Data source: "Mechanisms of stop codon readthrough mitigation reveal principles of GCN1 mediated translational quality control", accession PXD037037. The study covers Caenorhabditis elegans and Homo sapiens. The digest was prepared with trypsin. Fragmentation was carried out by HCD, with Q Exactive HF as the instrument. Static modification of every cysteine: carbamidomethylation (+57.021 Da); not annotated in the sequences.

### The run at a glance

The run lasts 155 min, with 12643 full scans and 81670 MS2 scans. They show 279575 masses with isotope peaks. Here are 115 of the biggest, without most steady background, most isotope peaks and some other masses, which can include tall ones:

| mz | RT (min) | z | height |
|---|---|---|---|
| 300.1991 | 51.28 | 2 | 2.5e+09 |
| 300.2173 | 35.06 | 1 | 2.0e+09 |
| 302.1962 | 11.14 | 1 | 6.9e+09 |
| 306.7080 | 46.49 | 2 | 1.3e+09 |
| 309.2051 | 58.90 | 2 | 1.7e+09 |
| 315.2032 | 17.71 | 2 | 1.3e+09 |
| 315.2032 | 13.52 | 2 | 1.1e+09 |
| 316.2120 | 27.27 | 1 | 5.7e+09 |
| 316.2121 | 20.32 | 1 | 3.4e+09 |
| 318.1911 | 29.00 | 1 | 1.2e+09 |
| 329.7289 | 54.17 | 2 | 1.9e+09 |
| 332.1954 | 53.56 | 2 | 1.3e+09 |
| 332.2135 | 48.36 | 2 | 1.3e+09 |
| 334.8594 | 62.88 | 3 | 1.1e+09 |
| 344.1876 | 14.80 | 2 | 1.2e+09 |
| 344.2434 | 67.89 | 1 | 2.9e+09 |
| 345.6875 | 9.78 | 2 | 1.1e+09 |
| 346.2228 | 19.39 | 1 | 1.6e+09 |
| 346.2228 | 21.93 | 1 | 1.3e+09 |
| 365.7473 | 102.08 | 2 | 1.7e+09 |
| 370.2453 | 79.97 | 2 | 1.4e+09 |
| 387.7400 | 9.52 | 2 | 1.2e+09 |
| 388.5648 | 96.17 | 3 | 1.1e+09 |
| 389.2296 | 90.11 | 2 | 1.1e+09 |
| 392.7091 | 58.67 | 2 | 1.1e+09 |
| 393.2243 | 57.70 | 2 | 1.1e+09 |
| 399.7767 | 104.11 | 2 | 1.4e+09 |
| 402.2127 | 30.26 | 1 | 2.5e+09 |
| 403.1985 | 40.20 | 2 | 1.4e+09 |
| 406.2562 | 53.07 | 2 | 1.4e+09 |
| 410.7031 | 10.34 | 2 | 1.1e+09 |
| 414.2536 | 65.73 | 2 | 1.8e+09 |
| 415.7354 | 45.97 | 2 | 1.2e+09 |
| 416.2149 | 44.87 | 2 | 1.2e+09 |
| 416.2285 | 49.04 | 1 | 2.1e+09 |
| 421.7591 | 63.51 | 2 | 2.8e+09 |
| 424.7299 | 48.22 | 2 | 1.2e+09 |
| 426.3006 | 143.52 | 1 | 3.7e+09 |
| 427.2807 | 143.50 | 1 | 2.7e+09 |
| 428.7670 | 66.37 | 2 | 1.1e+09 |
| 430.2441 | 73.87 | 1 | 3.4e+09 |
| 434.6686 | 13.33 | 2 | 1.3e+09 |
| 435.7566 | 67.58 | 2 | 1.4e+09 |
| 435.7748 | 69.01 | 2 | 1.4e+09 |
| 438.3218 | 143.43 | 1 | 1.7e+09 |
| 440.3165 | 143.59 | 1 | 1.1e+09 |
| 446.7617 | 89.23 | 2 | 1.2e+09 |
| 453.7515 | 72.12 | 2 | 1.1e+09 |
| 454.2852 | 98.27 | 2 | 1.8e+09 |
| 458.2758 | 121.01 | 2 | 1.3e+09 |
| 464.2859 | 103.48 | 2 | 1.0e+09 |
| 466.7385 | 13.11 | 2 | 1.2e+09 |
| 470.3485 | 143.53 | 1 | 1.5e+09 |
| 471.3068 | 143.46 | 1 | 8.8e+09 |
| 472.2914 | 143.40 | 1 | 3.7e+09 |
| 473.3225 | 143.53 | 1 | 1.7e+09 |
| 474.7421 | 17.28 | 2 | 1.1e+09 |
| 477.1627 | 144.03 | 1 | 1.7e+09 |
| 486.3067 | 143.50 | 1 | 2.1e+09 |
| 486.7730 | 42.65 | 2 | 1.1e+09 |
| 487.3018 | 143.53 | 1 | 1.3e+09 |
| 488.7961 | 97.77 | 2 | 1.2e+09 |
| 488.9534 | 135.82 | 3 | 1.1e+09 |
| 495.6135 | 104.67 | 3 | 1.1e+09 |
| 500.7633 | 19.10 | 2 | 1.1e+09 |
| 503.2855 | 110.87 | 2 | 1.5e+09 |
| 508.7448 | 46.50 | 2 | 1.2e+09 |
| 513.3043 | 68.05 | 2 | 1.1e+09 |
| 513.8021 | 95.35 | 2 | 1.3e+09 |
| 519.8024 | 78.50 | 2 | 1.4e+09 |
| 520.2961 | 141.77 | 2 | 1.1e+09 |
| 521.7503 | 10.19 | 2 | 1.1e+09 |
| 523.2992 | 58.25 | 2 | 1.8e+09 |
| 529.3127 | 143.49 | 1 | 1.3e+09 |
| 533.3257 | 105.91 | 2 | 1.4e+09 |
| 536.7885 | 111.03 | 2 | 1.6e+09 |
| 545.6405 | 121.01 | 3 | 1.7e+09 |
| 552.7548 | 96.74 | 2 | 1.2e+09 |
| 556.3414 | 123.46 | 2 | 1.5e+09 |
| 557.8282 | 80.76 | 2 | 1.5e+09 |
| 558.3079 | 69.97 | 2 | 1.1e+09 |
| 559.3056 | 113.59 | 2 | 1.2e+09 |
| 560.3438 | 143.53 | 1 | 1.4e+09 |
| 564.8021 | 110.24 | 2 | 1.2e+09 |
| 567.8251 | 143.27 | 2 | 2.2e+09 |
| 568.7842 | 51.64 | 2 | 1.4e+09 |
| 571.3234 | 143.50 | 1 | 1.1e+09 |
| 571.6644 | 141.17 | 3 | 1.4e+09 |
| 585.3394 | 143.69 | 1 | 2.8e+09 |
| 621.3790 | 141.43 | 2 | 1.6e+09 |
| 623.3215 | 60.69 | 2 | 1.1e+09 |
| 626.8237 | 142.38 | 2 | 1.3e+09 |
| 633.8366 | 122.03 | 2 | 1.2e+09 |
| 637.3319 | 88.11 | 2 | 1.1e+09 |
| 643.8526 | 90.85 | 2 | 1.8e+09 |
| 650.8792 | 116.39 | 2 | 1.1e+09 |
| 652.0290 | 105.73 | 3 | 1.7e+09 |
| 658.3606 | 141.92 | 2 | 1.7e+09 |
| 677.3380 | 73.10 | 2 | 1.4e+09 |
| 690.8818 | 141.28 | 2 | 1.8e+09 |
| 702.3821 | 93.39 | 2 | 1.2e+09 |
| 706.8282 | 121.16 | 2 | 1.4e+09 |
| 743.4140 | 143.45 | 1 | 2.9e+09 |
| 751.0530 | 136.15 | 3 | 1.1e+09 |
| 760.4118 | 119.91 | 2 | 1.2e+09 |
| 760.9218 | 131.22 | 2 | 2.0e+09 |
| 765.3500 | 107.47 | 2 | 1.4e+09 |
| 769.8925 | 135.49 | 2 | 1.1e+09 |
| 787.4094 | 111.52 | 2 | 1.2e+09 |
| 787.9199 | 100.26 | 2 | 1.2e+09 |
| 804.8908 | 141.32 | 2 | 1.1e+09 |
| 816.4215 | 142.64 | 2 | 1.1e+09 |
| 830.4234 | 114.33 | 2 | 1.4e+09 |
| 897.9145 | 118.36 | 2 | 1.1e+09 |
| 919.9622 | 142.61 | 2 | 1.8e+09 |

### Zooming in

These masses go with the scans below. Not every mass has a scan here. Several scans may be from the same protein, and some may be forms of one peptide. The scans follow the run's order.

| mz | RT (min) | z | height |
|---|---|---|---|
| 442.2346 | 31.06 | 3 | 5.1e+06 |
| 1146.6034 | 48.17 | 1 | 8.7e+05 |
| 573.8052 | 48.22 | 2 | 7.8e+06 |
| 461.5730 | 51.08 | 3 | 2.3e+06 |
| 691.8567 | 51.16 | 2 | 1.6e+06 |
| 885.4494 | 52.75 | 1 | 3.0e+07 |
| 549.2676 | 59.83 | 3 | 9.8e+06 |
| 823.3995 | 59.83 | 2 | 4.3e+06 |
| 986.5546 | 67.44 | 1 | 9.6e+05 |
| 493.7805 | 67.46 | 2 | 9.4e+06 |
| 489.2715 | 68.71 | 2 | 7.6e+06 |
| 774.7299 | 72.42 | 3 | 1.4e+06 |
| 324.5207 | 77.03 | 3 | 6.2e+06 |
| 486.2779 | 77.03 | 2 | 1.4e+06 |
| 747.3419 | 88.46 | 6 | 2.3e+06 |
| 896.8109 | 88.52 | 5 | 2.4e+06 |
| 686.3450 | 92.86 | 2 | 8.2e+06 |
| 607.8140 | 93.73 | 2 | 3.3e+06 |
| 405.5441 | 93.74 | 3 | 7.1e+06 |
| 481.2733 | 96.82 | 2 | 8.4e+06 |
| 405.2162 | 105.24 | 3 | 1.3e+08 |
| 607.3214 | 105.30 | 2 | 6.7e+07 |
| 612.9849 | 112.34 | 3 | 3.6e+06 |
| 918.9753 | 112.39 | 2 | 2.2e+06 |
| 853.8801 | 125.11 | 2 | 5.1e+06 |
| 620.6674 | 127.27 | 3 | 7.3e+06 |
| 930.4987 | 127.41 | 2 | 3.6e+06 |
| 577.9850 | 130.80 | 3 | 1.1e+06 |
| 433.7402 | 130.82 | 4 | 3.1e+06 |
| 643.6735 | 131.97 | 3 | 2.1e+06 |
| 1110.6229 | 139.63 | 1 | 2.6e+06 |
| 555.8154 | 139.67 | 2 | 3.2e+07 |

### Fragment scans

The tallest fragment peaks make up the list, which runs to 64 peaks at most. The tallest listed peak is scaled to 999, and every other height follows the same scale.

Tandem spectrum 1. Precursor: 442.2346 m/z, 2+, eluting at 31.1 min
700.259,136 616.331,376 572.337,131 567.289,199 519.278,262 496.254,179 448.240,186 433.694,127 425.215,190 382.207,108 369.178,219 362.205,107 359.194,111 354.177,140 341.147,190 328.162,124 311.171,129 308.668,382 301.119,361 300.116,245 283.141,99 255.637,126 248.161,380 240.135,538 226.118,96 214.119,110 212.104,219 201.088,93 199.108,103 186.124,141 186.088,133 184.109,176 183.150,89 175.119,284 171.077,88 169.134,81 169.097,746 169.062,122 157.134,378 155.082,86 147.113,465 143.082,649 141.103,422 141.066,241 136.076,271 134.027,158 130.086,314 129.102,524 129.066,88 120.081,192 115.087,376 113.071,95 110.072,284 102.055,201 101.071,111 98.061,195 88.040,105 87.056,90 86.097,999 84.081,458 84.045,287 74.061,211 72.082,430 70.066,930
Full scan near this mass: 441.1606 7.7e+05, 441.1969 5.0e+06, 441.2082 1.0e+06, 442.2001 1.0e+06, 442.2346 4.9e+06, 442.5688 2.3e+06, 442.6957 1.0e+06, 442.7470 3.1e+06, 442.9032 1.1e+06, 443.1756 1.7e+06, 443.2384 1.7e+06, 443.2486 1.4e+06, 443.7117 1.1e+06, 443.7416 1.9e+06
Shortlist: none found

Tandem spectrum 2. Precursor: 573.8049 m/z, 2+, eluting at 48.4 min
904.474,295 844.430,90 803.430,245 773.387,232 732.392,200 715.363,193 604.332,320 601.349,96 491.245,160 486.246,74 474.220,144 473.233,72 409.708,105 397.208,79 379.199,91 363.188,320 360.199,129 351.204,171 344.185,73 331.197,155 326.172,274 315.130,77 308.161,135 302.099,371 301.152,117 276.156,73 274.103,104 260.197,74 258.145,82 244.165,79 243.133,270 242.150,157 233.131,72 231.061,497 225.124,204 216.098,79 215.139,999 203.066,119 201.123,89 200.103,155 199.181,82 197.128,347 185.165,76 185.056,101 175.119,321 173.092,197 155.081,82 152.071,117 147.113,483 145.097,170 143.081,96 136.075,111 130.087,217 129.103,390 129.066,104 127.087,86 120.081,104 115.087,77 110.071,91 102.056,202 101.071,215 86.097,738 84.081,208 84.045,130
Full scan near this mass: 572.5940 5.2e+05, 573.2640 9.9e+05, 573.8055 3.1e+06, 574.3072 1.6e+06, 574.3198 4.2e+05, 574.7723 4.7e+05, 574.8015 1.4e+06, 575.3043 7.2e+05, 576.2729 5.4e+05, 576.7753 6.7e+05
Shortlist:
* ELTAQLQSEK [99%]
Ion assignments:
  147.113 y(1)+
  276.156 y(2)+
  363.188 y(3)+
  491.245 y(4)+
  604.332 y(5)+
  732.392 y(6)+
  803.430 y(7)+
  904.474 y(8)+
  243.133 b(2)+
  344.185 b(3)+
  129.103 y(1)-H2O+
  130.087 y(1)-NH3+
  258.145 y(2)-H2O+
  473.233 y(4)-H2O+
  474.220 y(4)-NH3+
  715.363 y(6)-NH3+
  225.124 b(2)-H2O+
  326.172 b(3)-H2O+
  397.208 b(4)-H2O+
  102.056 a(1)+
  215.139 a(2)+
  145.097 int. TA-CO
  155.081 int. TA-H2O
  173.092 int. TA
  200.103 int. AQ
  216.098 int. QS
  242.150 int. QL
  301.152 int. TAQ
  84.045 imm(E-H2O)
  84.081 imm(K-NH3)
  86.097 imm(L/I)
  101.071 imm(Q)

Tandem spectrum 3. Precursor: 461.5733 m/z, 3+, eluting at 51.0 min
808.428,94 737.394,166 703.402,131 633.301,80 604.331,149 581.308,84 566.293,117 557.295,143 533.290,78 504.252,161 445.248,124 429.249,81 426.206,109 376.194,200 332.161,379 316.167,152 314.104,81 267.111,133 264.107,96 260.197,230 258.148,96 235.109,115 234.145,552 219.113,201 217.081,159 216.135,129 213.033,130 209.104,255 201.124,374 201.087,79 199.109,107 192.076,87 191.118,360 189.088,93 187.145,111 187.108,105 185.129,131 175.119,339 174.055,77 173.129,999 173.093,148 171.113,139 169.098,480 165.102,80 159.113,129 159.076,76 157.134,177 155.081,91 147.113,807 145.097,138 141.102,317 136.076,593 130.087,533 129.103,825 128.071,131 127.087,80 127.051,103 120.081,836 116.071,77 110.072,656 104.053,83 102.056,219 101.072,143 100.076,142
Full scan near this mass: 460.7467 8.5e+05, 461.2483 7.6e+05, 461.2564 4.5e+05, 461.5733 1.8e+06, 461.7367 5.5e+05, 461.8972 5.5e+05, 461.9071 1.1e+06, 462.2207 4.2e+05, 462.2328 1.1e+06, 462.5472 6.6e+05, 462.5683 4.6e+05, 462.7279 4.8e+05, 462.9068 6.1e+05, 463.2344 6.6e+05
Shortlist:
* VSIHEIAEQSNR [99%]
Ion assignments:
  175.119 y(1)+
  376.194 y(3)+
  504.252 y(4)+
  633.301 y(5)+
  187.108 b(2)+
  566.293 b(5)+
  169.098 b(2)-H2O+
  159.113 a(2)+
  101.072 imm(Q)
  102.056 imm(E)
  110.072 imm(H)

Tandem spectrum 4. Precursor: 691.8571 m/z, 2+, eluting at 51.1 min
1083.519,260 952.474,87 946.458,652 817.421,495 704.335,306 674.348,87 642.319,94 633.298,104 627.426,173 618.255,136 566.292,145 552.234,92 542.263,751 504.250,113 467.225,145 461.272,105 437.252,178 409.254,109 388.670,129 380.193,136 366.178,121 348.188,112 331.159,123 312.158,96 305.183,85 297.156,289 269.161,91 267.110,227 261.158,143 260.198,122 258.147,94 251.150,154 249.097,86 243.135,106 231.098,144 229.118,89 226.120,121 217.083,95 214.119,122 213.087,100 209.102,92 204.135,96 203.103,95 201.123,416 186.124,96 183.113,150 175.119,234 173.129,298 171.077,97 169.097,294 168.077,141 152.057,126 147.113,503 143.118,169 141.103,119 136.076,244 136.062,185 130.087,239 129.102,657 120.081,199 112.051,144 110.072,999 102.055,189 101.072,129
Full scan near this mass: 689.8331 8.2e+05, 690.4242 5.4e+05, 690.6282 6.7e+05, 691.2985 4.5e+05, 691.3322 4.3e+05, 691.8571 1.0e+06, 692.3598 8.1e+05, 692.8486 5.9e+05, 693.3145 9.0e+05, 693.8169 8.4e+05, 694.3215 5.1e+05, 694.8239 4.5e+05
The same neutral mass as scan 3, in a different charge state and at about the same time. The peaks in common include that scan's b(5)+, y(1)+, y(4)+ and y(5)+.
Shortlist:
* VSIHEIAEQSNR [99%]
Ion assignments:
  175.119 y(1)+
  504.250 y(4)+
  633.298 y(5)+
  704.335 y(6)+
  817.421 y(7)+
  946.458 y(8)+
  1083.519 y(9)+
  542.263 y(9)++
  642.319 y(11)++
  437.252 b(4)+
  566.292 b(5)+
  169.097 b(2)-H2O+
  409.254 a(4)+
  380.193 int. IHE
  467.225 int. SIHE
  101.072 imm(Q)
  102.055 imm(E)
  110.072 imm(H)

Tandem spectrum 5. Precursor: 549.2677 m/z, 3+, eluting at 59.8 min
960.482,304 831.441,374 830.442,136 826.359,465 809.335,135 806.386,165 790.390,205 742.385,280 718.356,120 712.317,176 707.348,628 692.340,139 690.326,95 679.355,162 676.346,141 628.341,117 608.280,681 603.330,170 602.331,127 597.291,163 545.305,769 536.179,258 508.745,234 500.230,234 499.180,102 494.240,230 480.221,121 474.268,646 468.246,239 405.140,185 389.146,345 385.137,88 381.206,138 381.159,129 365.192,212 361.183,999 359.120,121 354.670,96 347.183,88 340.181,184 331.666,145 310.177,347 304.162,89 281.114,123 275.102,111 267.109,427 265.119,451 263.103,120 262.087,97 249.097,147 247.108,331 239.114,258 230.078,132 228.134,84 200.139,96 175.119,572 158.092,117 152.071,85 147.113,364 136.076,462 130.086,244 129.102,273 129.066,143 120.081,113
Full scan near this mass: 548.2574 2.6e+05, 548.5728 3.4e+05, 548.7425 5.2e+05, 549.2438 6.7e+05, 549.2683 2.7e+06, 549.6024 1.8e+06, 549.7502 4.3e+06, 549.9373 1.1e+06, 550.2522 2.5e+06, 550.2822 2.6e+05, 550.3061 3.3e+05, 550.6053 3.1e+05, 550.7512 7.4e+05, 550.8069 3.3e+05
Shortlist:
* NIHENVLNDESAYK [99%]
Ion assignments:
  147.113 y(1)+
  310.177 y(2)+
  468.246 y(4)+
  597.291 y(5)+
  712.317 y(6)+
  826.359 y(7)+
  228.134 b(2)+
  365.192 b(3)+
  494.240 b(4)+
  608.280 b(5)+
  707.348 b(6)+
  129.102 y(1)-H2O+
  130.086 y(1)-NH3+
  809.335 y(7)-NH3+
  347.183 b(3)-H2O+
  690.326 b(6)-NH3+
  200.139 a(2)+
  679.355 a(6)+
  359.120 int. NDE
  480.221 int. HENV
  136.076 imm(Y)

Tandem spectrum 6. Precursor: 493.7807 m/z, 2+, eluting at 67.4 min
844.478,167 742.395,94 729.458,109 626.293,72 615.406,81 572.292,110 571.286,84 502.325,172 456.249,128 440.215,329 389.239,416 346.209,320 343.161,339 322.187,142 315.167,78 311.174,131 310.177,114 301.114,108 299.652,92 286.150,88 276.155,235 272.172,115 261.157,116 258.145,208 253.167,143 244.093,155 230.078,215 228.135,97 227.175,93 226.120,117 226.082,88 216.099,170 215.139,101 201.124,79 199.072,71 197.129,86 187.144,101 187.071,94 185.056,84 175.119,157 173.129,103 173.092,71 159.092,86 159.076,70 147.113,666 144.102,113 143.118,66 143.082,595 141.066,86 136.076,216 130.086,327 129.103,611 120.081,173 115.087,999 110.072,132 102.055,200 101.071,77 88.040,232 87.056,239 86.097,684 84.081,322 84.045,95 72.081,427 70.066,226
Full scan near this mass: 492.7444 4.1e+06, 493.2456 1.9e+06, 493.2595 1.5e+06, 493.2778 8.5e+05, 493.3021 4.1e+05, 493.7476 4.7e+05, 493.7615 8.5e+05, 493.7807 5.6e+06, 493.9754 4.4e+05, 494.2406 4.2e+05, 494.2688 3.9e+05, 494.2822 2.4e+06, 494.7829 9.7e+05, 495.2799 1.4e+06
Shortlist:
* AADNLILEK [99%]
Ion assignments:
  147.113 y(1)+
  276.155 y(2)+
  389.239 y(3)+
  502.325 y(4)+
  615.406 y(5)+
  729.458 y(6)+
  844.478 y(7)+
  143.082 b(2)+
  129.103 y(1)-H2O+
  130.086 y(1)-NH3+
  258.145 y(2)-H2O+
  115.087 a(2)+
  301.114 int. ADN
  343.161 int. DNL
  456.249 int. DNLI
  84.045 imm(E-H2O)
  84.081 imm(K-NH3)
  86.097 imm(L/I)
  87.056 imm(N)
  88.040 imm(D)
  102.055 imm(E)

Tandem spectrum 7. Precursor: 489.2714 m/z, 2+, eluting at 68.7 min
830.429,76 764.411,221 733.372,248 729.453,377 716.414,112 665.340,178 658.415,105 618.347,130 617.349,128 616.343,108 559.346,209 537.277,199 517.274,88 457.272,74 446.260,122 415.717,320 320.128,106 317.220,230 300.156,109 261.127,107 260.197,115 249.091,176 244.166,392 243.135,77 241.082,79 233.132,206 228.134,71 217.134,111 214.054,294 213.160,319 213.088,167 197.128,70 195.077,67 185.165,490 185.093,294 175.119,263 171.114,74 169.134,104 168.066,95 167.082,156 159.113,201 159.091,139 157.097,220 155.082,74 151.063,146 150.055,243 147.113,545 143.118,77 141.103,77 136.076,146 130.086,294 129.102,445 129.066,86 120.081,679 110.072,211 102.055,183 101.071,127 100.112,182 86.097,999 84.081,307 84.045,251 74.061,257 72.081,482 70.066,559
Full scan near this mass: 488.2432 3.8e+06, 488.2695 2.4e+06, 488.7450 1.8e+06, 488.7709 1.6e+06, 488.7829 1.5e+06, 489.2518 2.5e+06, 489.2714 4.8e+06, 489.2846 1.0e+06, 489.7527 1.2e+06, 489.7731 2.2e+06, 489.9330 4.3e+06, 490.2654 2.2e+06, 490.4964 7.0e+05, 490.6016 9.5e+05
Shortlist:
* TM[+15.9949]AVLEGLK [99%]
Ion assignments:
  147.113 y(1)+
  260.197 y(2)+
  317.220 y(3)+
  446.260 y(4)+
  559.346 y(5)+
  658.415 y(6)+
  729.453 y(7)+
  249.091 b(2)+
  320.128 b(3)+
  129.102 y(1)-H2O+
  130.086 y(1)-NH3+
  185.093 b(2)-CH4SO+
  74.061 a(1)+
  457.272 prec-CH4SO++
  300.156 int. LEG
  72.081 imm(V)
  84.045 imm(E-H2O)
  84.081 imm(K-NH3)
  86.097 imm(L/I)
  102.055 imm(E)

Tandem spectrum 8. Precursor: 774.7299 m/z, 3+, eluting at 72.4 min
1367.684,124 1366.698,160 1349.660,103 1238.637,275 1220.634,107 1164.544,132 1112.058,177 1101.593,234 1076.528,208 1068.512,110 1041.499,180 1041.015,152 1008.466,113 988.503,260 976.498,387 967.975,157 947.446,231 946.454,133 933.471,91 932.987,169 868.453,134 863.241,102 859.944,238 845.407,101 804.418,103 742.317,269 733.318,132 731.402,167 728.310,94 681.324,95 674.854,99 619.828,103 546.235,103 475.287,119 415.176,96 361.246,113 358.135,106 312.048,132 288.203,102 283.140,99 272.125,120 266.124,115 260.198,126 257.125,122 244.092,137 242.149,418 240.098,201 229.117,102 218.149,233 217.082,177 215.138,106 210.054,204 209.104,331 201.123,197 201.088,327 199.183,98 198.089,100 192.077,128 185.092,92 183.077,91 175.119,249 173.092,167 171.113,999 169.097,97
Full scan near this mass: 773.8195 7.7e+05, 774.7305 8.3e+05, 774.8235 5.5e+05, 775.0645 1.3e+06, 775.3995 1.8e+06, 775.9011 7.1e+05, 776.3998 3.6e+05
Shortlist:
* VAAESEQQIQHLQEQQNTLK [99%]
Ion assignments:
  260.198 y(2)+
  361.246 y(3)+
  475.287 y(4)+
  731.402 y(6)+
  988.503 y(8)+
  1101.593 y(9)+
  1238.637 y(10)+
  619.828 y(10)++
  1366.698 y(11)+
  804.418 y(13)++
  868.453 y(14)++
  932.987 y(15)++
  976.498 y(16)++
  1041.015 y(17)++
  1076.528 y(18)++
  1112.058 y(19)++
  171.113 b(2)+
  242.149 b(3)+
  1220.634 y(10)-H2O+
  1349.660 y(11)-NH3+
  674.854 y(11)-H2O++
  859.944 y(14)-NH3++
  967.975 y(16)-NH3++
  173.092 int. AE-CO
  183.077 int. AE-H2O
  201.088 int. AE
  215.138 int. TL
  217.082 int. ES
  257.125 int. QQ
  266.124 int. QH
  272.125 int. AAE

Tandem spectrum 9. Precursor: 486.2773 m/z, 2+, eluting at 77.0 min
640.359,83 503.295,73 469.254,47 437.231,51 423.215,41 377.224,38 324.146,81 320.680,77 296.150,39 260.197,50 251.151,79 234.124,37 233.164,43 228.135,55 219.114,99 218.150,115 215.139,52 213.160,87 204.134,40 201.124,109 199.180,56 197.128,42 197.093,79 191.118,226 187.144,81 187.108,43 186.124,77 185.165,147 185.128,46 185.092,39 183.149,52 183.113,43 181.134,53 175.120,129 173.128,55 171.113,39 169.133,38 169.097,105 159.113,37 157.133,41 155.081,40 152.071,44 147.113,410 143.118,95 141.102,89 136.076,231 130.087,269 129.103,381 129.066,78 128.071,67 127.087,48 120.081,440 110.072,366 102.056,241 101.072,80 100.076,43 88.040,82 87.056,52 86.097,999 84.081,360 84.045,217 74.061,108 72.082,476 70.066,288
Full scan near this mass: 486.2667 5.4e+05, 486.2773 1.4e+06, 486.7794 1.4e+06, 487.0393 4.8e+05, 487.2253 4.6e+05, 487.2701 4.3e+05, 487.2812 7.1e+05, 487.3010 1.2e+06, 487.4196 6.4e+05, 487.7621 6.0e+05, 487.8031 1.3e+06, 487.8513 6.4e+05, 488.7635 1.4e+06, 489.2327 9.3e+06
Shortlist:
* AFIHWVAK [95%]
Ion assignments:
  147.113 y(1)+
  218.150 y(2)+
  503.295 y(4)+
  640.359 y(5)+
  320.680 y(5)++
  377.224 y(6)++
  219.114 b(2)+
  469.254 b(4)+
  129.103 y(1)-H2O+
  130.087 y(1)-NH3+
  201.124 y(2)-NH3+
  191.118 a(2)+
  143.118 int. VA-CO
  171.113 int. VA
  251.151 int. IH
  296.150 int. HW-CO
  324.146 int. HW
  423.215 int. HWV
  437.231 int. IHW
  72.082 imm(V)
  84.081 imm(K-NH3)
  86.097 imm(L/I)
  110.072 imm(H)
  120.081 imm(F)

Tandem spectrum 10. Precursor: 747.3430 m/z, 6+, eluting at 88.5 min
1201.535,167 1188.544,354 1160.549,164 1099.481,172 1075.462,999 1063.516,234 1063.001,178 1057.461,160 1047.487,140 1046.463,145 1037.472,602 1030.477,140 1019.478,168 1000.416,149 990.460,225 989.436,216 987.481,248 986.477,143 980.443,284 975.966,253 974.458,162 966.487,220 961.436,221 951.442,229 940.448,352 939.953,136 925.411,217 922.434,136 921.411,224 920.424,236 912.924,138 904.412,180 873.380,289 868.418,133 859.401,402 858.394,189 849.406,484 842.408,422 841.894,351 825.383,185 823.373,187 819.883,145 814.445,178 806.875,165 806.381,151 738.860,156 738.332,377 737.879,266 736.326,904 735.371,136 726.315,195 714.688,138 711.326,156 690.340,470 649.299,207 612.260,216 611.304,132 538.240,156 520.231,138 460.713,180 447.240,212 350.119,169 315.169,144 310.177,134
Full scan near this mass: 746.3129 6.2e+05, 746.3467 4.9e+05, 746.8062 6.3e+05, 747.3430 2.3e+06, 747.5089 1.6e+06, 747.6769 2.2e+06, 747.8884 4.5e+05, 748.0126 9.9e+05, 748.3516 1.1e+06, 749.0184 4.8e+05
Shortlist:
* TTTVRDDDGNIISQSQTISHGNPHETDTEQYGMISSDHYK as its M+1 isotope [85%]
Ion assignments:
  310.177 y(2)+
  447.240 y(3)+
  649.299 y(5)+
  736.326 y(6)+
  849.406 y(7)+
  980.443 y(8)+
  1037.472 y(9)+
  520.231 y(13)+++
  904.412 b(8)+
  961.436 b(9)+
  1075.462 b(10)+
  538.240 b(10)++
  1188.544 b(11)+
  1019.478 y(9)-H2O+
  1057.461 b(10)-H2O+
  1160.549 a(11)+

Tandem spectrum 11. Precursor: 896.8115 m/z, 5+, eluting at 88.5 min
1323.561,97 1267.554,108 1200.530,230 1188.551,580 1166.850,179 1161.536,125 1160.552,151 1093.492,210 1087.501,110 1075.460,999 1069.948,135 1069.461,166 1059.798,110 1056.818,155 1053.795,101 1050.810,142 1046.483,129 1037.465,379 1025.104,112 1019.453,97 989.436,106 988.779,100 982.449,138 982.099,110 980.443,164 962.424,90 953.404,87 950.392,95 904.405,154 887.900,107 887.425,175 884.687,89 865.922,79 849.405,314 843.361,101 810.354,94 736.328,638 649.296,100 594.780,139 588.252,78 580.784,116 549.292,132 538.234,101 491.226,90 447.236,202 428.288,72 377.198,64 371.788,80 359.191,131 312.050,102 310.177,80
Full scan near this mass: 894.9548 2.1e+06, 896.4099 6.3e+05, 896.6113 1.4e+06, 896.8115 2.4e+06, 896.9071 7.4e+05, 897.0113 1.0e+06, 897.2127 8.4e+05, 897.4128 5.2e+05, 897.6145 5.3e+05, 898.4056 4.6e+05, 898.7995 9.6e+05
Shortlist:
* TTTVRDDDGNIISQSQTISHGNPHETDTEQYGMISSDHYK as its M+2 isotope [90%]
Ion assignments:
  310.177 y(2)+
  447.236 y(3)+
  649.296 y(5)+
  736.328 y(6)+
  849.405 y(7)+
  980.443 y(8)+
  1037.465 y(9)+
  1200.530 y(10)+
  887.900 y(15)++
  1069.461 y(18)++
  1323.561 y(23)++
  1059.798 y(28)+++
  904.405 b(8)+
  1075.460 b(10)+
  538.234 b(10)++
  1188.551 b(11)+
  594.780 b(11)++
  1050.810 b(29)+++
  1093.492 b(30)+++
  1166.850 b(32)+++
  962.424 y(8)-H2O+
  1019.453 y(9)-H2O+
  1160.552 a(11)+

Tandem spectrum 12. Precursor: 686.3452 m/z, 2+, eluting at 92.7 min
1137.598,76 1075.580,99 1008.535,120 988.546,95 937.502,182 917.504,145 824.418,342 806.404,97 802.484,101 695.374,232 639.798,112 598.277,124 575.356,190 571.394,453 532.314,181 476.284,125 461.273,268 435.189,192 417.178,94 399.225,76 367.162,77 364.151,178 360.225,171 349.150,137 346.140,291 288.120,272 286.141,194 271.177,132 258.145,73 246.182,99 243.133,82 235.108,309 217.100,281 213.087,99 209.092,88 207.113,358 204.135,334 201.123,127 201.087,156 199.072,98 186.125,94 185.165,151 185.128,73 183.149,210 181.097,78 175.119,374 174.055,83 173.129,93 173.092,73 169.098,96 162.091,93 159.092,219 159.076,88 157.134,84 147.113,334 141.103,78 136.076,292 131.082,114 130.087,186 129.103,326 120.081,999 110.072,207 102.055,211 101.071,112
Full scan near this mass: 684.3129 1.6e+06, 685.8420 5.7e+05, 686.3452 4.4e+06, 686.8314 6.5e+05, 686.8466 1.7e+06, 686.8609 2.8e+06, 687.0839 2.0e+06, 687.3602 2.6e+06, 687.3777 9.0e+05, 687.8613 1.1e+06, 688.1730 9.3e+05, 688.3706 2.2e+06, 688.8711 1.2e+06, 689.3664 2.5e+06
Shortlist:
* FSEAIEYATGVGK [99%]
Ion assignments:
  147.113 y(1)+
  204.135 y(2)+
  360.225 y(4)+
  461.273 y(5)+
  532.314 y(6)+
  695.374 y(7)+
  824.418 y(8)+
  937.502 y(9)+
  1008.535 y(10)+
  235.108 b(2)+
  364.151 b(3)+
  435.189 b(4)+
  129.103 y(1)-H2O+
  130.087 y(1)-NH3+
  186.125 y(2)-H2O+
  258.145 y(6)-NH3++
  806.404 y(8)-H2O+
  217.100 b(2)-H2O+
  346.140 b(3)-H2O+
  417.178 b(4)-H2O+
  207.113 a(2)+
  131.082 int. TG-CO
  157.134 int. AI-CO
  159.076 int. TG
  173.092 int. AT
  185.128 int. AI
  201.087 int. EA
  243.133 int. IE
  288.120 int. SEA
  102.055 imm(E)
  120.081 imm(F)
  136.076 imm(Y)

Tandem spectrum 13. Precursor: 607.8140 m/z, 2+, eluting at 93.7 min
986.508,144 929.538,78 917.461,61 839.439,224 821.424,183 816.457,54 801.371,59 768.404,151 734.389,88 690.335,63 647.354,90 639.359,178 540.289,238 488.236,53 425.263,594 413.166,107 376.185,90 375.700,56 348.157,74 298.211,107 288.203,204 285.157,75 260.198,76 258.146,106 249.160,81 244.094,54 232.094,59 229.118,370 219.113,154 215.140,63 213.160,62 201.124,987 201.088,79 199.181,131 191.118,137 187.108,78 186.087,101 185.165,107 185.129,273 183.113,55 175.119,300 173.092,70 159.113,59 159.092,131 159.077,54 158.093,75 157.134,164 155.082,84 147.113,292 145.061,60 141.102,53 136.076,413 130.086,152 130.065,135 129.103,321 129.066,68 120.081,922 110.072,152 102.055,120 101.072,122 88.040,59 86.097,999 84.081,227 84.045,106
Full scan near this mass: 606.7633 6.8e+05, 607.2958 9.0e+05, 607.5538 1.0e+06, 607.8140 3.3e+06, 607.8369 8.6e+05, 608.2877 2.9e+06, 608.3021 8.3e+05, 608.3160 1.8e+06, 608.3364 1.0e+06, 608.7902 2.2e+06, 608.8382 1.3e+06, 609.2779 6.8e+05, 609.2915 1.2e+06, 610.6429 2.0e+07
Shortlist:
* DIFAEVN[+0.9840]HIR [99%]
Ion assignments:
  175.119 y(1)+
  288.203 y(2)+
  425.263 y(3)+
  540.289 y(4)+
  639.359 y(5)+
  768.404 y(6)+
  839.439 y(7)+
  986.508 y(8)+
  229.118 b(2)+
  376.185 b(3)+
  158.093 y(1)-NH3+
  375.700 y(6)-H2O++
  821.424 y(7)-H2O+
  88.040 a(1)+
  201.124 a(2)+
  173.092 int. AE-CO
  191.118 int. FA-CO
  201.088 int. AE
  219.113 int. FA
  348.157 int. FAE
  84.045 imm(E-H2O)
  86.097 imm(L/I)
  102.055 imm(E)
  110.072 imm(H)
  120.081 imm(F)

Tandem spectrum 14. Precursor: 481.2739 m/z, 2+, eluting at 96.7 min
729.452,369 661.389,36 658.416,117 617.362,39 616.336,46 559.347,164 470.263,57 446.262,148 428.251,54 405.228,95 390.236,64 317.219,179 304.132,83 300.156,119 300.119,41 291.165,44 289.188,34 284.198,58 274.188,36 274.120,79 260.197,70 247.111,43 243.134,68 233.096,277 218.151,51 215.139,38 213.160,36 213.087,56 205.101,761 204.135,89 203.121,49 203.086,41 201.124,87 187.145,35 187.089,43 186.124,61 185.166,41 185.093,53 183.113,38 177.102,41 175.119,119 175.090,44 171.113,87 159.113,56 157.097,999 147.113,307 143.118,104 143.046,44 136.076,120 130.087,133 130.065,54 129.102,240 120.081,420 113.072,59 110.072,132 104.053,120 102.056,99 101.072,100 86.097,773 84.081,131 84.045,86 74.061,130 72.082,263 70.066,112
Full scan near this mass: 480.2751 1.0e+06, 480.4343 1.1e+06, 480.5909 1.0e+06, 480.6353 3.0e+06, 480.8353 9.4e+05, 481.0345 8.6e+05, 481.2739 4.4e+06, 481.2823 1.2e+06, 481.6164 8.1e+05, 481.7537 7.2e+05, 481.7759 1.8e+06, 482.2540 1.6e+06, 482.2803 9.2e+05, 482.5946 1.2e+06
Against scan 7, the neutral mass is about 16.00 Da lighter. Shared peaks include scan 7's y(1)+, y(2)+, y(3)+, y(4)+, y(5)+, y(6)+ and y(7)+. Moved by the same mass: scan 7's b(2)+ to 233.096, b(3)+ to 304.132.
Shortlist:
* TMAVLEGLK [99%]
Ion assignments:
  147.113 y(1)+
  260.197 y(2)+
  317.219 y(3)+
  446.262 y(4)+
  559.347 y(5)+
  658.416 y(6)+
  729.452 y(7)+
  233.096 b(2)+
  304.132 b(3)+
  129.102 y(1)-H2O+
  130.087 y(1)-NH3+
  428.251 y(4)-H2O+
  74.061 a(1)+
  205.101 a(2)+
  143.118 int. AV-CO
  171.113 int. AV
  175.090 int. MA-CO
  185.166 int. VL-CO
  203.086 int. MA
  213.160 int. VL
  215.139 int. LE-CO
  243.134 int. LE
  284.198 int. AVL
  300.156 int. LEG
  72.082 imm(V)
  84.045 imm(E-H2O)
  84.081 imm(K-NH3)
  86.097 imm(L/I)
  102.056 imm(E)
  104.053 imm(M)

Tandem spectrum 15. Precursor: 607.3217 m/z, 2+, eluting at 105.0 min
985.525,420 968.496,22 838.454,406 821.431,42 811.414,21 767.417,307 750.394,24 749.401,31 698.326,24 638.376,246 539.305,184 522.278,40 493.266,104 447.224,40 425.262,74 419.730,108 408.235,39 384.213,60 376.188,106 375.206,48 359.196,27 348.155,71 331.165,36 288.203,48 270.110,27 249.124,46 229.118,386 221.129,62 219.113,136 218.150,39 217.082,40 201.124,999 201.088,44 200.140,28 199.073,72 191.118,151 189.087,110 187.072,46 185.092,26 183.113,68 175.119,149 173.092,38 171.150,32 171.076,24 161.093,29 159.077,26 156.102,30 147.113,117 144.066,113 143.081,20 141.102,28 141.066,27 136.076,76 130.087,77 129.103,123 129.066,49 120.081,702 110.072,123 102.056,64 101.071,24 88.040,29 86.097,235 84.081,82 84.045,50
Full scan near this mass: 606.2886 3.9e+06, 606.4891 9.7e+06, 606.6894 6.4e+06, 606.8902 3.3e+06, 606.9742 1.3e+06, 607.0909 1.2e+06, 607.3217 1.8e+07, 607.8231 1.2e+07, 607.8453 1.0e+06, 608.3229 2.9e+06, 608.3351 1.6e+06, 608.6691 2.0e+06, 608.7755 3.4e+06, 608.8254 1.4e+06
Compared with scan 13, this peptide measures about 0.98 Da lighter. Recurring here: that scan's b(2)+, b(3)+, y(1)+, y(2)+ and y(3)+. Moved by the same mass: scan 13's y(4)+ to 539.305, y(5)+ to 638.376, y(6)+ to 767.417, y(7)+ to 838.454, y(8)+ to 985.525.
Shortlist:
* DIFAEVNHIR [99%]
Ion assignments:
  175.119 y(1)+
  288.203 y(2)+
  425.262 y(3)+
  539.305 y(4)+
  638.376 y(5)+
  767.417 y(6)+
  384.213 y(6)++
  838.454 y(7)+
  419.730 y(7)++
  985.525 y(8)+
  493.266 y(8)++
  229.118 b(2)+
  376.188 b(3)+
  447.224 b(4)+
  408.235 y(3)-NH3+
  522.278 y(4)-NH3+
  749.401 y(6)-H2O+
  750.394 y(6)-NH3+
  375.206 y(6)-H2O++
  821.431 y(7)-NH3+
  968.496 y(8)-NH3+
  88.040 a(1)+
  201.124 a(2)+
  173.092 int. AE-CO
  191.118 int. FA-CO
  201.088 int. AE
  219.113 int. FA
  348.155 int. FAE
  84.045 imm(E-H2O)
  86.097 imm(L/I)
  102.056 imm(E)
  110.072 imm(H)
  120.081 imm(F)

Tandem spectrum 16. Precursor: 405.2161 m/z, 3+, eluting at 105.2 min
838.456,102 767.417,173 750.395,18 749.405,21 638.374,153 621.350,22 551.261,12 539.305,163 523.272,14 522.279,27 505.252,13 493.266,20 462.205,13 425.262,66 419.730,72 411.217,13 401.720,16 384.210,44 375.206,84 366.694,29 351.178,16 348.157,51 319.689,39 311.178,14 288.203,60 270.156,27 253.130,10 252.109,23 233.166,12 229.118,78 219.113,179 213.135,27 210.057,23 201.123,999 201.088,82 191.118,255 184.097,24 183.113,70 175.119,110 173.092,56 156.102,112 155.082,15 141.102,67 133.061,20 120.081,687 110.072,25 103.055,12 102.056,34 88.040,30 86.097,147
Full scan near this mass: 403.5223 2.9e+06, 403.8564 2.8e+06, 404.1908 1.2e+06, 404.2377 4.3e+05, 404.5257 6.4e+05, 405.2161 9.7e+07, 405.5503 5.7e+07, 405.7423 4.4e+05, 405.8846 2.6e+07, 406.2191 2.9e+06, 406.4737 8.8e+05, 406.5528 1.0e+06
The same neutral mass as scan 15, in a different charge state and at about the same time. Shared peaks include scan 15's y(3)+, y(4)+, y(5)+, y(6)+, y(6)++, y(7)+, y(7)++ and y(8)++.
Shortlist:
* DIFAEVNHIR [99%]
Ion assignments:
  175.119 y(1)+
  288.203 y(2)+
  425.262 y(3)+
  213.135 y(3)++
  539.305 y(4)+
  270.156 y(4)++
  638.374 y(5)+
  319.689 y(5)++
  767.417 y(6)+
  384.210 y(6)++
  838.456 y(7)+
  419.730 y(7)++
  493.266 y(8)++
  229.118 b(2)+
  522.279 y(4)-NH3+
  621.350 y(5)-NH3+
  311.178 y(5)-NH3++
  749.405 y(6)-H2O+
  750.395 y(6)-NH3+
  375.206 y(6)-H2O++
  411.217 y(7)-NH3++
  88.040 a(1)+
  201.123 a(2)+
  173.092 int. AE-CO
  191.118 int. FA-CO
  201.088 int. AE
  219.113 int. FA
  252.109 int. NH
  348.157 int. FAE
  351.178 int. VNH
  86.097 imm(L/I)
  102.056 imm(E)
  110.072 imm(H)
  120.081 imm(F)

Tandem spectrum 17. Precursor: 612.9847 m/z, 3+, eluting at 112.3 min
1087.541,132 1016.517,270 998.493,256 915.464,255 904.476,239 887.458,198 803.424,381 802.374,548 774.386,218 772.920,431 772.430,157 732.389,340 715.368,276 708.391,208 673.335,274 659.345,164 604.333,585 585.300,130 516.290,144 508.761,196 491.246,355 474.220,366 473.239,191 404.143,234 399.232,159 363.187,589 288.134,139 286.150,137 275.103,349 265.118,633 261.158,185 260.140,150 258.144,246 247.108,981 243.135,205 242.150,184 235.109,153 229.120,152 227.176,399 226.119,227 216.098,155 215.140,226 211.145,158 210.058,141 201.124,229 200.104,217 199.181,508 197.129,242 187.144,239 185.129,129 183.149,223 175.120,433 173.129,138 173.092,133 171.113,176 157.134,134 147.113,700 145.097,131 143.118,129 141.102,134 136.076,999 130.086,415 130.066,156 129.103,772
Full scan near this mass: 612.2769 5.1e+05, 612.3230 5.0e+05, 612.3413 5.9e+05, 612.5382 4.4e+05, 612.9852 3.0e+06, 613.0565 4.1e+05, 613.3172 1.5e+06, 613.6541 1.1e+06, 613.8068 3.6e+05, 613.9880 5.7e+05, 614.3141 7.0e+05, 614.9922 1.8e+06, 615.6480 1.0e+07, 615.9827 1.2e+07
Against scan 2, the neutral mass is about 690.34 Da heavier. Shared peaks include scan 2's y(1)+, y(3)+, y(4)+, y(5)+, y(6)+, y(7)+ and y(8)+.
Shortlist:
* EYELRELTAQLQSEK [99%]
Ion assignments:
  147.113 y(1)+
  363.187 y(3)+
  491.246 y(4)+
  604.333 y(5)+
  732.389 y(6)+
  803.424 y(7)+
  904.476 y(8)+
  708.391 y(12)++
  772.920 y(13)++
  129.103 y(1)-H2O+
  130.086 y(1)-NH3+
  258.144 y(2)-H2O+
  130.066 y(2)-NH3++
  173.092 y(3)-H2O++
  473.239 y(4)-H2O+
  474.220 y(4)-NH3+
  715.368 y(6)-NH3+
  887.458 y(8)-NH3+
  275.103 b(2)-H2O+
  404.143 b(3)-H2O+
  673.335 b(5)-H2O+
  802.374 b(6)-H2O+
  915.464 b(7)-H2O+
  1016.517 b(8)-H2O+
  508.761 b(8)-H2O++
  1087.541 b(9)-H2O+
  265.118 a(2)+
  187.144 int. LT-CO
  197.129 int. LT-H2O
  200.104 int. AQ
  215.140 int. LT
  216.098 int. QS
  242.150 int. QL
  243.135 int. EL
  286.150 int. RE
  399.232 int. ELR
  136.076 imm(Y)

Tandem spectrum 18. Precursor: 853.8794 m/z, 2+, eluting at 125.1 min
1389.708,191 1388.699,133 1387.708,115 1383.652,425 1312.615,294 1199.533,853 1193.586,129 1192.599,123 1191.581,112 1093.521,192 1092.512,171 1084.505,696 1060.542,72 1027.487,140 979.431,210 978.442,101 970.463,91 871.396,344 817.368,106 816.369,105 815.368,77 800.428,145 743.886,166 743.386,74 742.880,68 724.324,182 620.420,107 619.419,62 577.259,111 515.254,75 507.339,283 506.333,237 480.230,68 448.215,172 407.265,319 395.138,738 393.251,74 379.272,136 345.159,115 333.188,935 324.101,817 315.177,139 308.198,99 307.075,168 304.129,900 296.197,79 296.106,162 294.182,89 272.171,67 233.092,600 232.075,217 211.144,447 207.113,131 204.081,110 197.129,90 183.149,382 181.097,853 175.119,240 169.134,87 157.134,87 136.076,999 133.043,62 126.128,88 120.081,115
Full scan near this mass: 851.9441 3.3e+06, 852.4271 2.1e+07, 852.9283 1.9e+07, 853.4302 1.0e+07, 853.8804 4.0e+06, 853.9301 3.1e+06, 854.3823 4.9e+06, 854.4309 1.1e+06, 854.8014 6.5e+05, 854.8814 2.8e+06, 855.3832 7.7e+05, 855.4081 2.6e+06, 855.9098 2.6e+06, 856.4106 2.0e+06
Shortlist:
* YCAIDGGVFFEDGTR [98%]
Ion assignments:
  175.119 y(1)+
  333.188 y(3)+
  448.215 y(4)+
  577.259 y(5)+
  724.324 y(6)+
  871.396 y(7)+
  970.463 y(8)+
  1027.487 y(9)+
  1084.505 y(10)+
  1199.533 y(11)+
  1312.615 y(12)+
  1383.652 y(13)+
  324.101 b(2)+
  395.138 b(3)+
  315.177 y(3)-H2O+
  296.106 a(2)+
  204.081 int. CA-CO
  232.075 int. CA
  345.159 int. CAI
  120.081 imm(F)
  133.043 imm(C(cam))
  136.076 imm(Y)

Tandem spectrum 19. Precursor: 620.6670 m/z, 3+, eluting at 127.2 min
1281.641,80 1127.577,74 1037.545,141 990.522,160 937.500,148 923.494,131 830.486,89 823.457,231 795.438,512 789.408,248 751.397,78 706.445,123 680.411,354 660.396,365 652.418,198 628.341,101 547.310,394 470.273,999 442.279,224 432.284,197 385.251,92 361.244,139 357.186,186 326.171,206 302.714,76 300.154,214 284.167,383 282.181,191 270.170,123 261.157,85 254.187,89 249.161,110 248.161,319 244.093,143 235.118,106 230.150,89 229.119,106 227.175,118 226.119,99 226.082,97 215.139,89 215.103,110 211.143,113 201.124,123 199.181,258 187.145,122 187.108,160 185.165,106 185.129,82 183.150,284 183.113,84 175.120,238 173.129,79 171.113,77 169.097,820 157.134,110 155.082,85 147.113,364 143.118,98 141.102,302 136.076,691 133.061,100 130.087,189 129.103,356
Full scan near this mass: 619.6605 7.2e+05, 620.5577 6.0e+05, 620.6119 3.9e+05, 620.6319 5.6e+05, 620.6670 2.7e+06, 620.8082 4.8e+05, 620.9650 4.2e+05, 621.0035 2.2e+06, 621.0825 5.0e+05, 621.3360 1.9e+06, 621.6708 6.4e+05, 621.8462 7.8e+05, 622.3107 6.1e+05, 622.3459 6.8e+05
Shortlist:
* ARELPLDQNYIDALTK [99%]
Ion assignments:
  147.113 y(1)+
  248.161 y(2)+
  361.244 y(3)+
  432.284 y(4)+
  547.310 y(5)+
  660.396 y(6)+
  823.457 y(7)+
  937.500 y(8)+
  357.186 b(3)+
  470.273 b(4)+
  284.167 b(5)++
  680.411 b(6)+
  795.438 b(7)+
  923.494 b(8)+
  1037.545 b(9)+
  129.103 y(1)-H2O+
  130.087 y(1)-NH3+
  230.150 y(2)-H2O+
  442.279 a(4)+
  652.418 a(6)+
  157.134 int. AL-CO
  183.150 int. LP-CO
  185.129 int. AL
  187.145 int. LT-CO
  201.124 int. LD-CO
  211.143 int. LP
  215.139 int. LT
  229.119 int. LD
  244.093 int. DQ
  300.154 int. IDA
  326.171 int. PLD
  136.076 imm(Y)

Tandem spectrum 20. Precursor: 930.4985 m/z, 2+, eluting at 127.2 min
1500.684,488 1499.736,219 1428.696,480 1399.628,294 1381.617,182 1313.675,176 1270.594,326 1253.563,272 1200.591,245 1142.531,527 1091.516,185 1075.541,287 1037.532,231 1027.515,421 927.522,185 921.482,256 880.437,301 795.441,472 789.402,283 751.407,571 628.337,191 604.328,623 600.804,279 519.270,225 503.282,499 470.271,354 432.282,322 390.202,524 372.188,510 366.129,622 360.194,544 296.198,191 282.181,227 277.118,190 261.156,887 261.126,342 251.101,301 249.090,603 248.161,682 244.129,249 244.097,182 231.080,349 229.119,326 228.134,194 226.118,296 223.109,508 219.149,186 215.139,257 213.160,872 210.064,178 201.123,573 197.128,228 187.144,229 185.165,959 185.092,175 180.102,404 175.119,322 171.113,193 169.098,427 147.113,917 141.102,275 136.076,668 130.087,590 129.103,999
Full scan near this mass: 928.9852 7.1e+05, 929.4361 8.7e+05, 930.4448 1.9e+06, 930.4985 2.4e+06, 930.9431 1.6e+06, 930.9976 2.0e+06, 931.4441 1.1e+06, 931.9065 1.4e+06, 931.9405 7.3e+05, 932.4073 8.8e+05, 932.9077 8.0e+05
The same neutral mass as scan 19, in a different charge state and at about the same time. Shared peaks include scan 19's b(4)+, b(7)+, b(9)+, y(1)+, y(2)+ and y(4)+.
Shortlist:
* ARELPLDQNYIDALTK [99%]
Ion assignments:
  147.113 y(1)+
  248.161 y(2)+
  432.282 y(4)+
  470.271 b(4)+
  795.441 b(7)+
  1037.532 b(9)+
  519.270 b(9)++
  1200.591 b(10)+
  600.804 b(10)++
  1313.675 b(11)+
  1428.696 b(12)+
  1499.736 b(13)+
  129.103 y(1)-H2O+
  130.087 y(1)-NH3+
  921.482 prec-H2O++
  136.076 imm(Y)

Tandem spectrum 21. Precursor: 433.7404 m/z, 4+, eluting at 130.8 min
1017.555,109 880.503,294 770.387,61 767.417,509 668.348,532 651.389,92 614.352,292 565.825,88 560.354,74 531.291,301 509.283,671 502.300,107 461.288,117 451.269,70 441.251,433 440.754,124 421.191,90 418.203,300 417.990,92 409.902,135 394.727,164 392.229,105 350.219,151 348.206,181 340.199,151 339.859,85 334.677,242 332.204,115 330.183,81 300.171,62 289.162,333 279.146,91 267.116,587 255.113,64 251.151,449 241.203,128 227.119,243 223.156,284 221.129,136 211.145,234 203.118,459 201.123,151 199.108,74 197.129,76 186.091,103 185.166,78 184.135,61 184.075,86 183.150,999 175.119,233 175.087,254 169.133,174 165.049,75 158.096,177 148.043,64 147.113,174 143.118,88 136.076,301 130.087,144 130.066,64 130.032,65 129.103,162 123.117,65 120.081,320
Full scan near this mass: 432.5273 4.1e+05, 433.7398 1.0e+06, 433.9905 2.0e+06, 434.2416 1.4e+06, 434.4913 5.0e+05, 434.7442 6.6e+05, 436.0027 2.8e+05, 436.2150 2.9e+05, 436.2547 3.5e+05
Shortlist:
* M[+15.9949]FPIPIHLVHLENR [99%]
Ion assignments:
  175.119 y(1)+
  289.162 y(2)+
  418.203 y(3)+
  531.291 y(4)+
  668.348 y(5)+
  334.677 y(5)++
  767.417 y(6)+
  880.503 y(7)+
  440.754 y(7)++
  1017.555 y(8)+
  509.283 y(8)++
  339.859 y(8)+++
  565.825 y(9)++
  614.352 y(10)++
  409.902 y(10)+++
  441.251 b(4)-CH4SO+
  651.389 b(6)-CH4SO+
  267.116 a(2)+
  183.150 int. PI-CO
  211.145 int. PI
  223.156 int. IH-CO
  251.151 int. IH
  348.206 int. PIH
  350.219 int. HLV
  461.288 int. IPIH
  560.354 int. PIHLV
  120.081 imm(F)

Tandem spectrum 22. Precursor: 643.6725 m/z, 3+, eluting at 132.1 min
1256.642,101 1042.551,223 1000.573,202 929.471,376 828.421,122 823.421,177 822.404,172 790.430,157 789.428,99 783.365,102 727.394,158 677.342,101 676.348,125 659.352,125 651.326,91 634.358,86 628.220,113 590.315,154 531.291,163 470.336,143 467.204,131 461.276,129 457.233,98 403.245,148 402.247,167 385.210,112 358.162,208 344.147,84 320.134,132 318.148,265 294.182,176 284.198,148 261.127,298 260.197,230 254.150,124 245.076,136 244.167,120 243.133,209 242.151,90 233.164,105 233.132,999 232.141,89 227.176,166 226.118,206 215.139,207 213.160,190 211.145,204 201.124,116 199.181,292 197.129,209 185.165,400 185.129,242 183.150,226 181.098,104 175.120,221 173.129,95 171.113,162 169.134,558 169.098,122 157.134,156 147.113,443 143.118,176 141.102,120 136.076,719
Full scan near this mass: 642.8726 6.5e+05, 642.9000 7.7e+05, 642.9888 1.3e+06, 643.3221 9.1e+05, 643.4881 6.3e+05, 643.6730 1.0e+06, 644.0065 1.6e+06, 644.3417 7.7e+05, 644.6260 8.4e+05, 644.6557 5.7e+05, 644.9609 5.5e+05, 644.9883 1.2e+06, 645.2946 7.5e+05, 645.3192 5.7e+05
Shortlist:
* M[+15.9949]IGLLEDVITTHESNIK [99%]
Ion assignments:
  147.113 y(1)+
  260.197 y(2)+
  461.276 y(4)+
  590.315 y(5)+
  828.421 y(7)+
  929.471 y(8)+
  1042.551 y(9)+
  1256.642 y(11)+
  261.127 b(2)+
  318.148 b(3)+
  197.129 b(2)-CH4SO+
  254.150 b(3)-CH4SO+
  233.132 a(2)+
  284.198 int. IGL
  344.147 int. EDV
  358.162 int. LED
  457.233 int. LEDV

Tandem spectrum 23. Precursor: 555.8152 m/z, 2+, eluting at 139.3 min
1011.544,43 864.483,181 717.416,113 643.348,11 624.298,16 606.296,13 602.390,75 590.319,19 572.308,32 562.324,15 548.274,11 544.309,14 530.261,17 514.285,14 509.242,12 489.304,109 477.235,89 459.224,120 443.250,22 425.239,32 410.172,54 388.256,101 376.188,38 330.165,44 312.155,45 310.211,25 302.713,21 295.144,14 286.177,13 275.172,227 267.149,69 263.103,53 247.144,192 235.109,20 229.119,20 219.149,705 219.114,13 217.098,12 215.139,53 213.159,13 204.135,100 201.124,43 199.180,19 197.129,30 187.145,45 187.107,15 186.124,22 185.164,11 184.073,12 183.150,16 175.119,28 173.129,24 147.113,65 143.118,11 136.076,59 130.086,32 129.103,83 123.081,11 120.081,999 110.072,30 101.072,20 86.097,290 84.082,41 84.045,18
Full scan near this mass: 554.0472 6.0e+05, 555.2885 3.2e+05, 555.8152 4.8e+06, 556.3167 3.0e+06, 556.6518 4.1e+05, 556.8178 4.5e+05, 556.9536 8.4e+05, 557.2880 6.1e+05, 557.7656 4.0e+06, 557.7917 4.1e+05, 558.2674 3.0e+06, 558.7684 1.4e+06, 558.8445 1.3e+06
Shortlist:
* VFFDITIAGK [99%]
Ion assignments:
  147.113 y(1)+
  204.135 y(2)+
  275.172 y(3)+
  388.256 y(4)+
  489.304 y(5)+
  602.390 y(6)+
  717.416 y(7)+
  864.483 y(8)+
  1011.544 y(9)+
  247.144 b(2)+
  509.242 b(4)+
  129.103 y(1)-H2O+
  130.086 y(1)-NH3+
  186.124 y(2)-H2O+
  187.107 y(2)-NH3+
  219.149 a(2)+
  187.145 int. IT-CO
  197.129 int. IT-H2O
  201.124 int. DI-CO
  215.139 int. IT
  229.119 int. DI
  235.109 int. FD-CO
  263.103 int. FD
  267.149 int. FF-CO
  286.177 int. TIA
  295.144 int. FF
  312.155 int. DIT-H2O
  330.165 int. DIT
  376.188 int. FDI
  410.172 int. FFD
  443.250 int. DITI
  477.235 int. FDIT
  84.082 imm(K-NH3)
  86.097 imm(L/I)
  120.081 imm(F)

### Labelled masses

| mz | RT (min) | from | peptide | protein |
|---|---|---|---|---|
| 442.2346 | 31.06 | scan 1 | unlabelled | - |
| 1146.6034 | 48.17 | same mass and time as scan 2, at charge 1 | ELTAQLQSEK | erm-1 |
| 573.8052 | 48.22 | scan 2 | ELTAQLQSEK | erm-1 |
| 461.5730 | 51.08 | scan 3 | VSIHEIAEQSNR | ufbp-1 (or a close relative) |
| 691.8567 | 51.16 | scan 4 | VSIHEIAEQSNR | ufbp-1 (or a close relative) |
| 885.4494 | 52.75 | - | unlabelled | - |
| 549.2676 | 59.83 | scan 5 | NIHENVLNDESAYK | DUF19 domain-containing protein (O17891) |
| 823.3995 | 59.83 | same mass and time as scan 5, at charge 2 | NIHENVLNDESAYK | DUF19 domain-containing protein (O17891) |
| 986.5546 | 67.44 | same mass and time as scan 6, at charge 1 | AADNLILEK | mrps-15 |
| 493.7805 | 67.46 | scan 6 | AADNLILEK | mrps-15 |
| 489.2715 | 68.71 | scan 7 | TM[+15.9949]AVLEGLK | qars-1 |
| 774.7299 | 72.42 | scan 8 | VAAESEQQIQHLQEQQNTLK | cpna-1 |
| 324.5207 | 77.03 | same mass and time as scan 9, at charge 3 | AFIHWVAK | qars-1 |
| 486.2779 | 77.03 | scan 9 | AFIHWVAK | qars-1 |
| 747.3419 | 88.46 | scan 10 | TTTVRDDDGNIISQSQTISHGNPHETDTEQYGMISSDHYK as its M+1 isotope | mup-4 |
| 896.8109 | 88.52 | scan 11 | TTTVRDDDGNIISQSQTISHGNPHETDTEQYGMISSDHYK as its M+2 isotope | mup-4 |
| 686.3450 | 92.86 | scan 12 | FSEAIEYATGVGK | dnj-2 |
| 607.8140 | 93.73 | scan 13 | DIFAEVN[+0.9840]HIR | col-133 |
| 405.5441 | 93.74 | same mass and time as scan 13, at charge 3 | DIFAEVN[+0.9840]HIR | col-133 |
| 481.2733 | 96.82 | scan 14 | TMAVLEGLK | qars-1 |
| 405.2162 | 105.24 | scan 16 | DIFAEVNHIR | col-133 |
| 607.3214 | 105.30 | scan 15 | DIFAEVNHIR | col-133 |
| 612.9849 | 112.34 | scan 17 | EYELRELTAQLQSEK | erm-1 |
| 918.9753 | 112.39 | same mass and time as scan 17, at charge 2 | EYELRELTAQLQSEK | erm-1 |
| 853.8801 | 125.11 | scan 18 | YCAIDGGVFFEDGTR | col-133 (or a close relative) |
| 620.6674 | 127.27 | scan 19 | ARELPLDQNYIDALTK | mrps-15 |
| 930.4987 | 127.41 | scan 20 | ARELPLDQNYIDALTK | mrps-15 |
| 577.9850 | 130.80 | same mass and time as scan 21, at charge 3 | M[+15.9949]FPIPIHLVHLENR | gly-3 |
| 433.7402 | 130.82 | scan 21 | M[+15.9949]FPIPIHLVHLENR | gly-3 |
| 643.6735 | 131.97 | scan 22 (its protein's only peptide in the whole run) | M[+15.9949]IGLLEDVITTHESNIK | CHK kinase-like domain-containing protein (Q20974) (rests on one peptide) |
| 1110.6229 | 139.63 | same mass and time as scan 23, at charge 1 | VFFDITIAGK | cyn-7 |
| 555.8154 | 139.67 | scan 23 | VFFDITIAGK | cyn-7 |

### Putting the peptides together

- Scans 2 and 17: 2 peptides of Moesin/ezrin/radixin homolog 1 (erm-1, G5EGU8). These scans cover residues 390-404 of its 566 residues.
- Scans 6, 19 and 20: 2 peptides of Small ribosomal subunit protein uS15m (mrps-15, Q9NAP9). These scans cover residues 43-58 and 74-82 of its 330 residues.
- Scans 7, 9 and 14: 2 peptides of Probable glutamine--tRNA ligase (qars-1, O62431). These scans cover residues 574-582 and 685-692 of its 786 residues.
- Scans 13, 15, 16 and 18: 2 peptides of Nematode cuticle collagen N-terminal domain-containing protein (col-133, Q9XUE9). These scans cover residues 59-68 and 288-302 of its 304 residues. 1 of the peptides could also come from a close relative.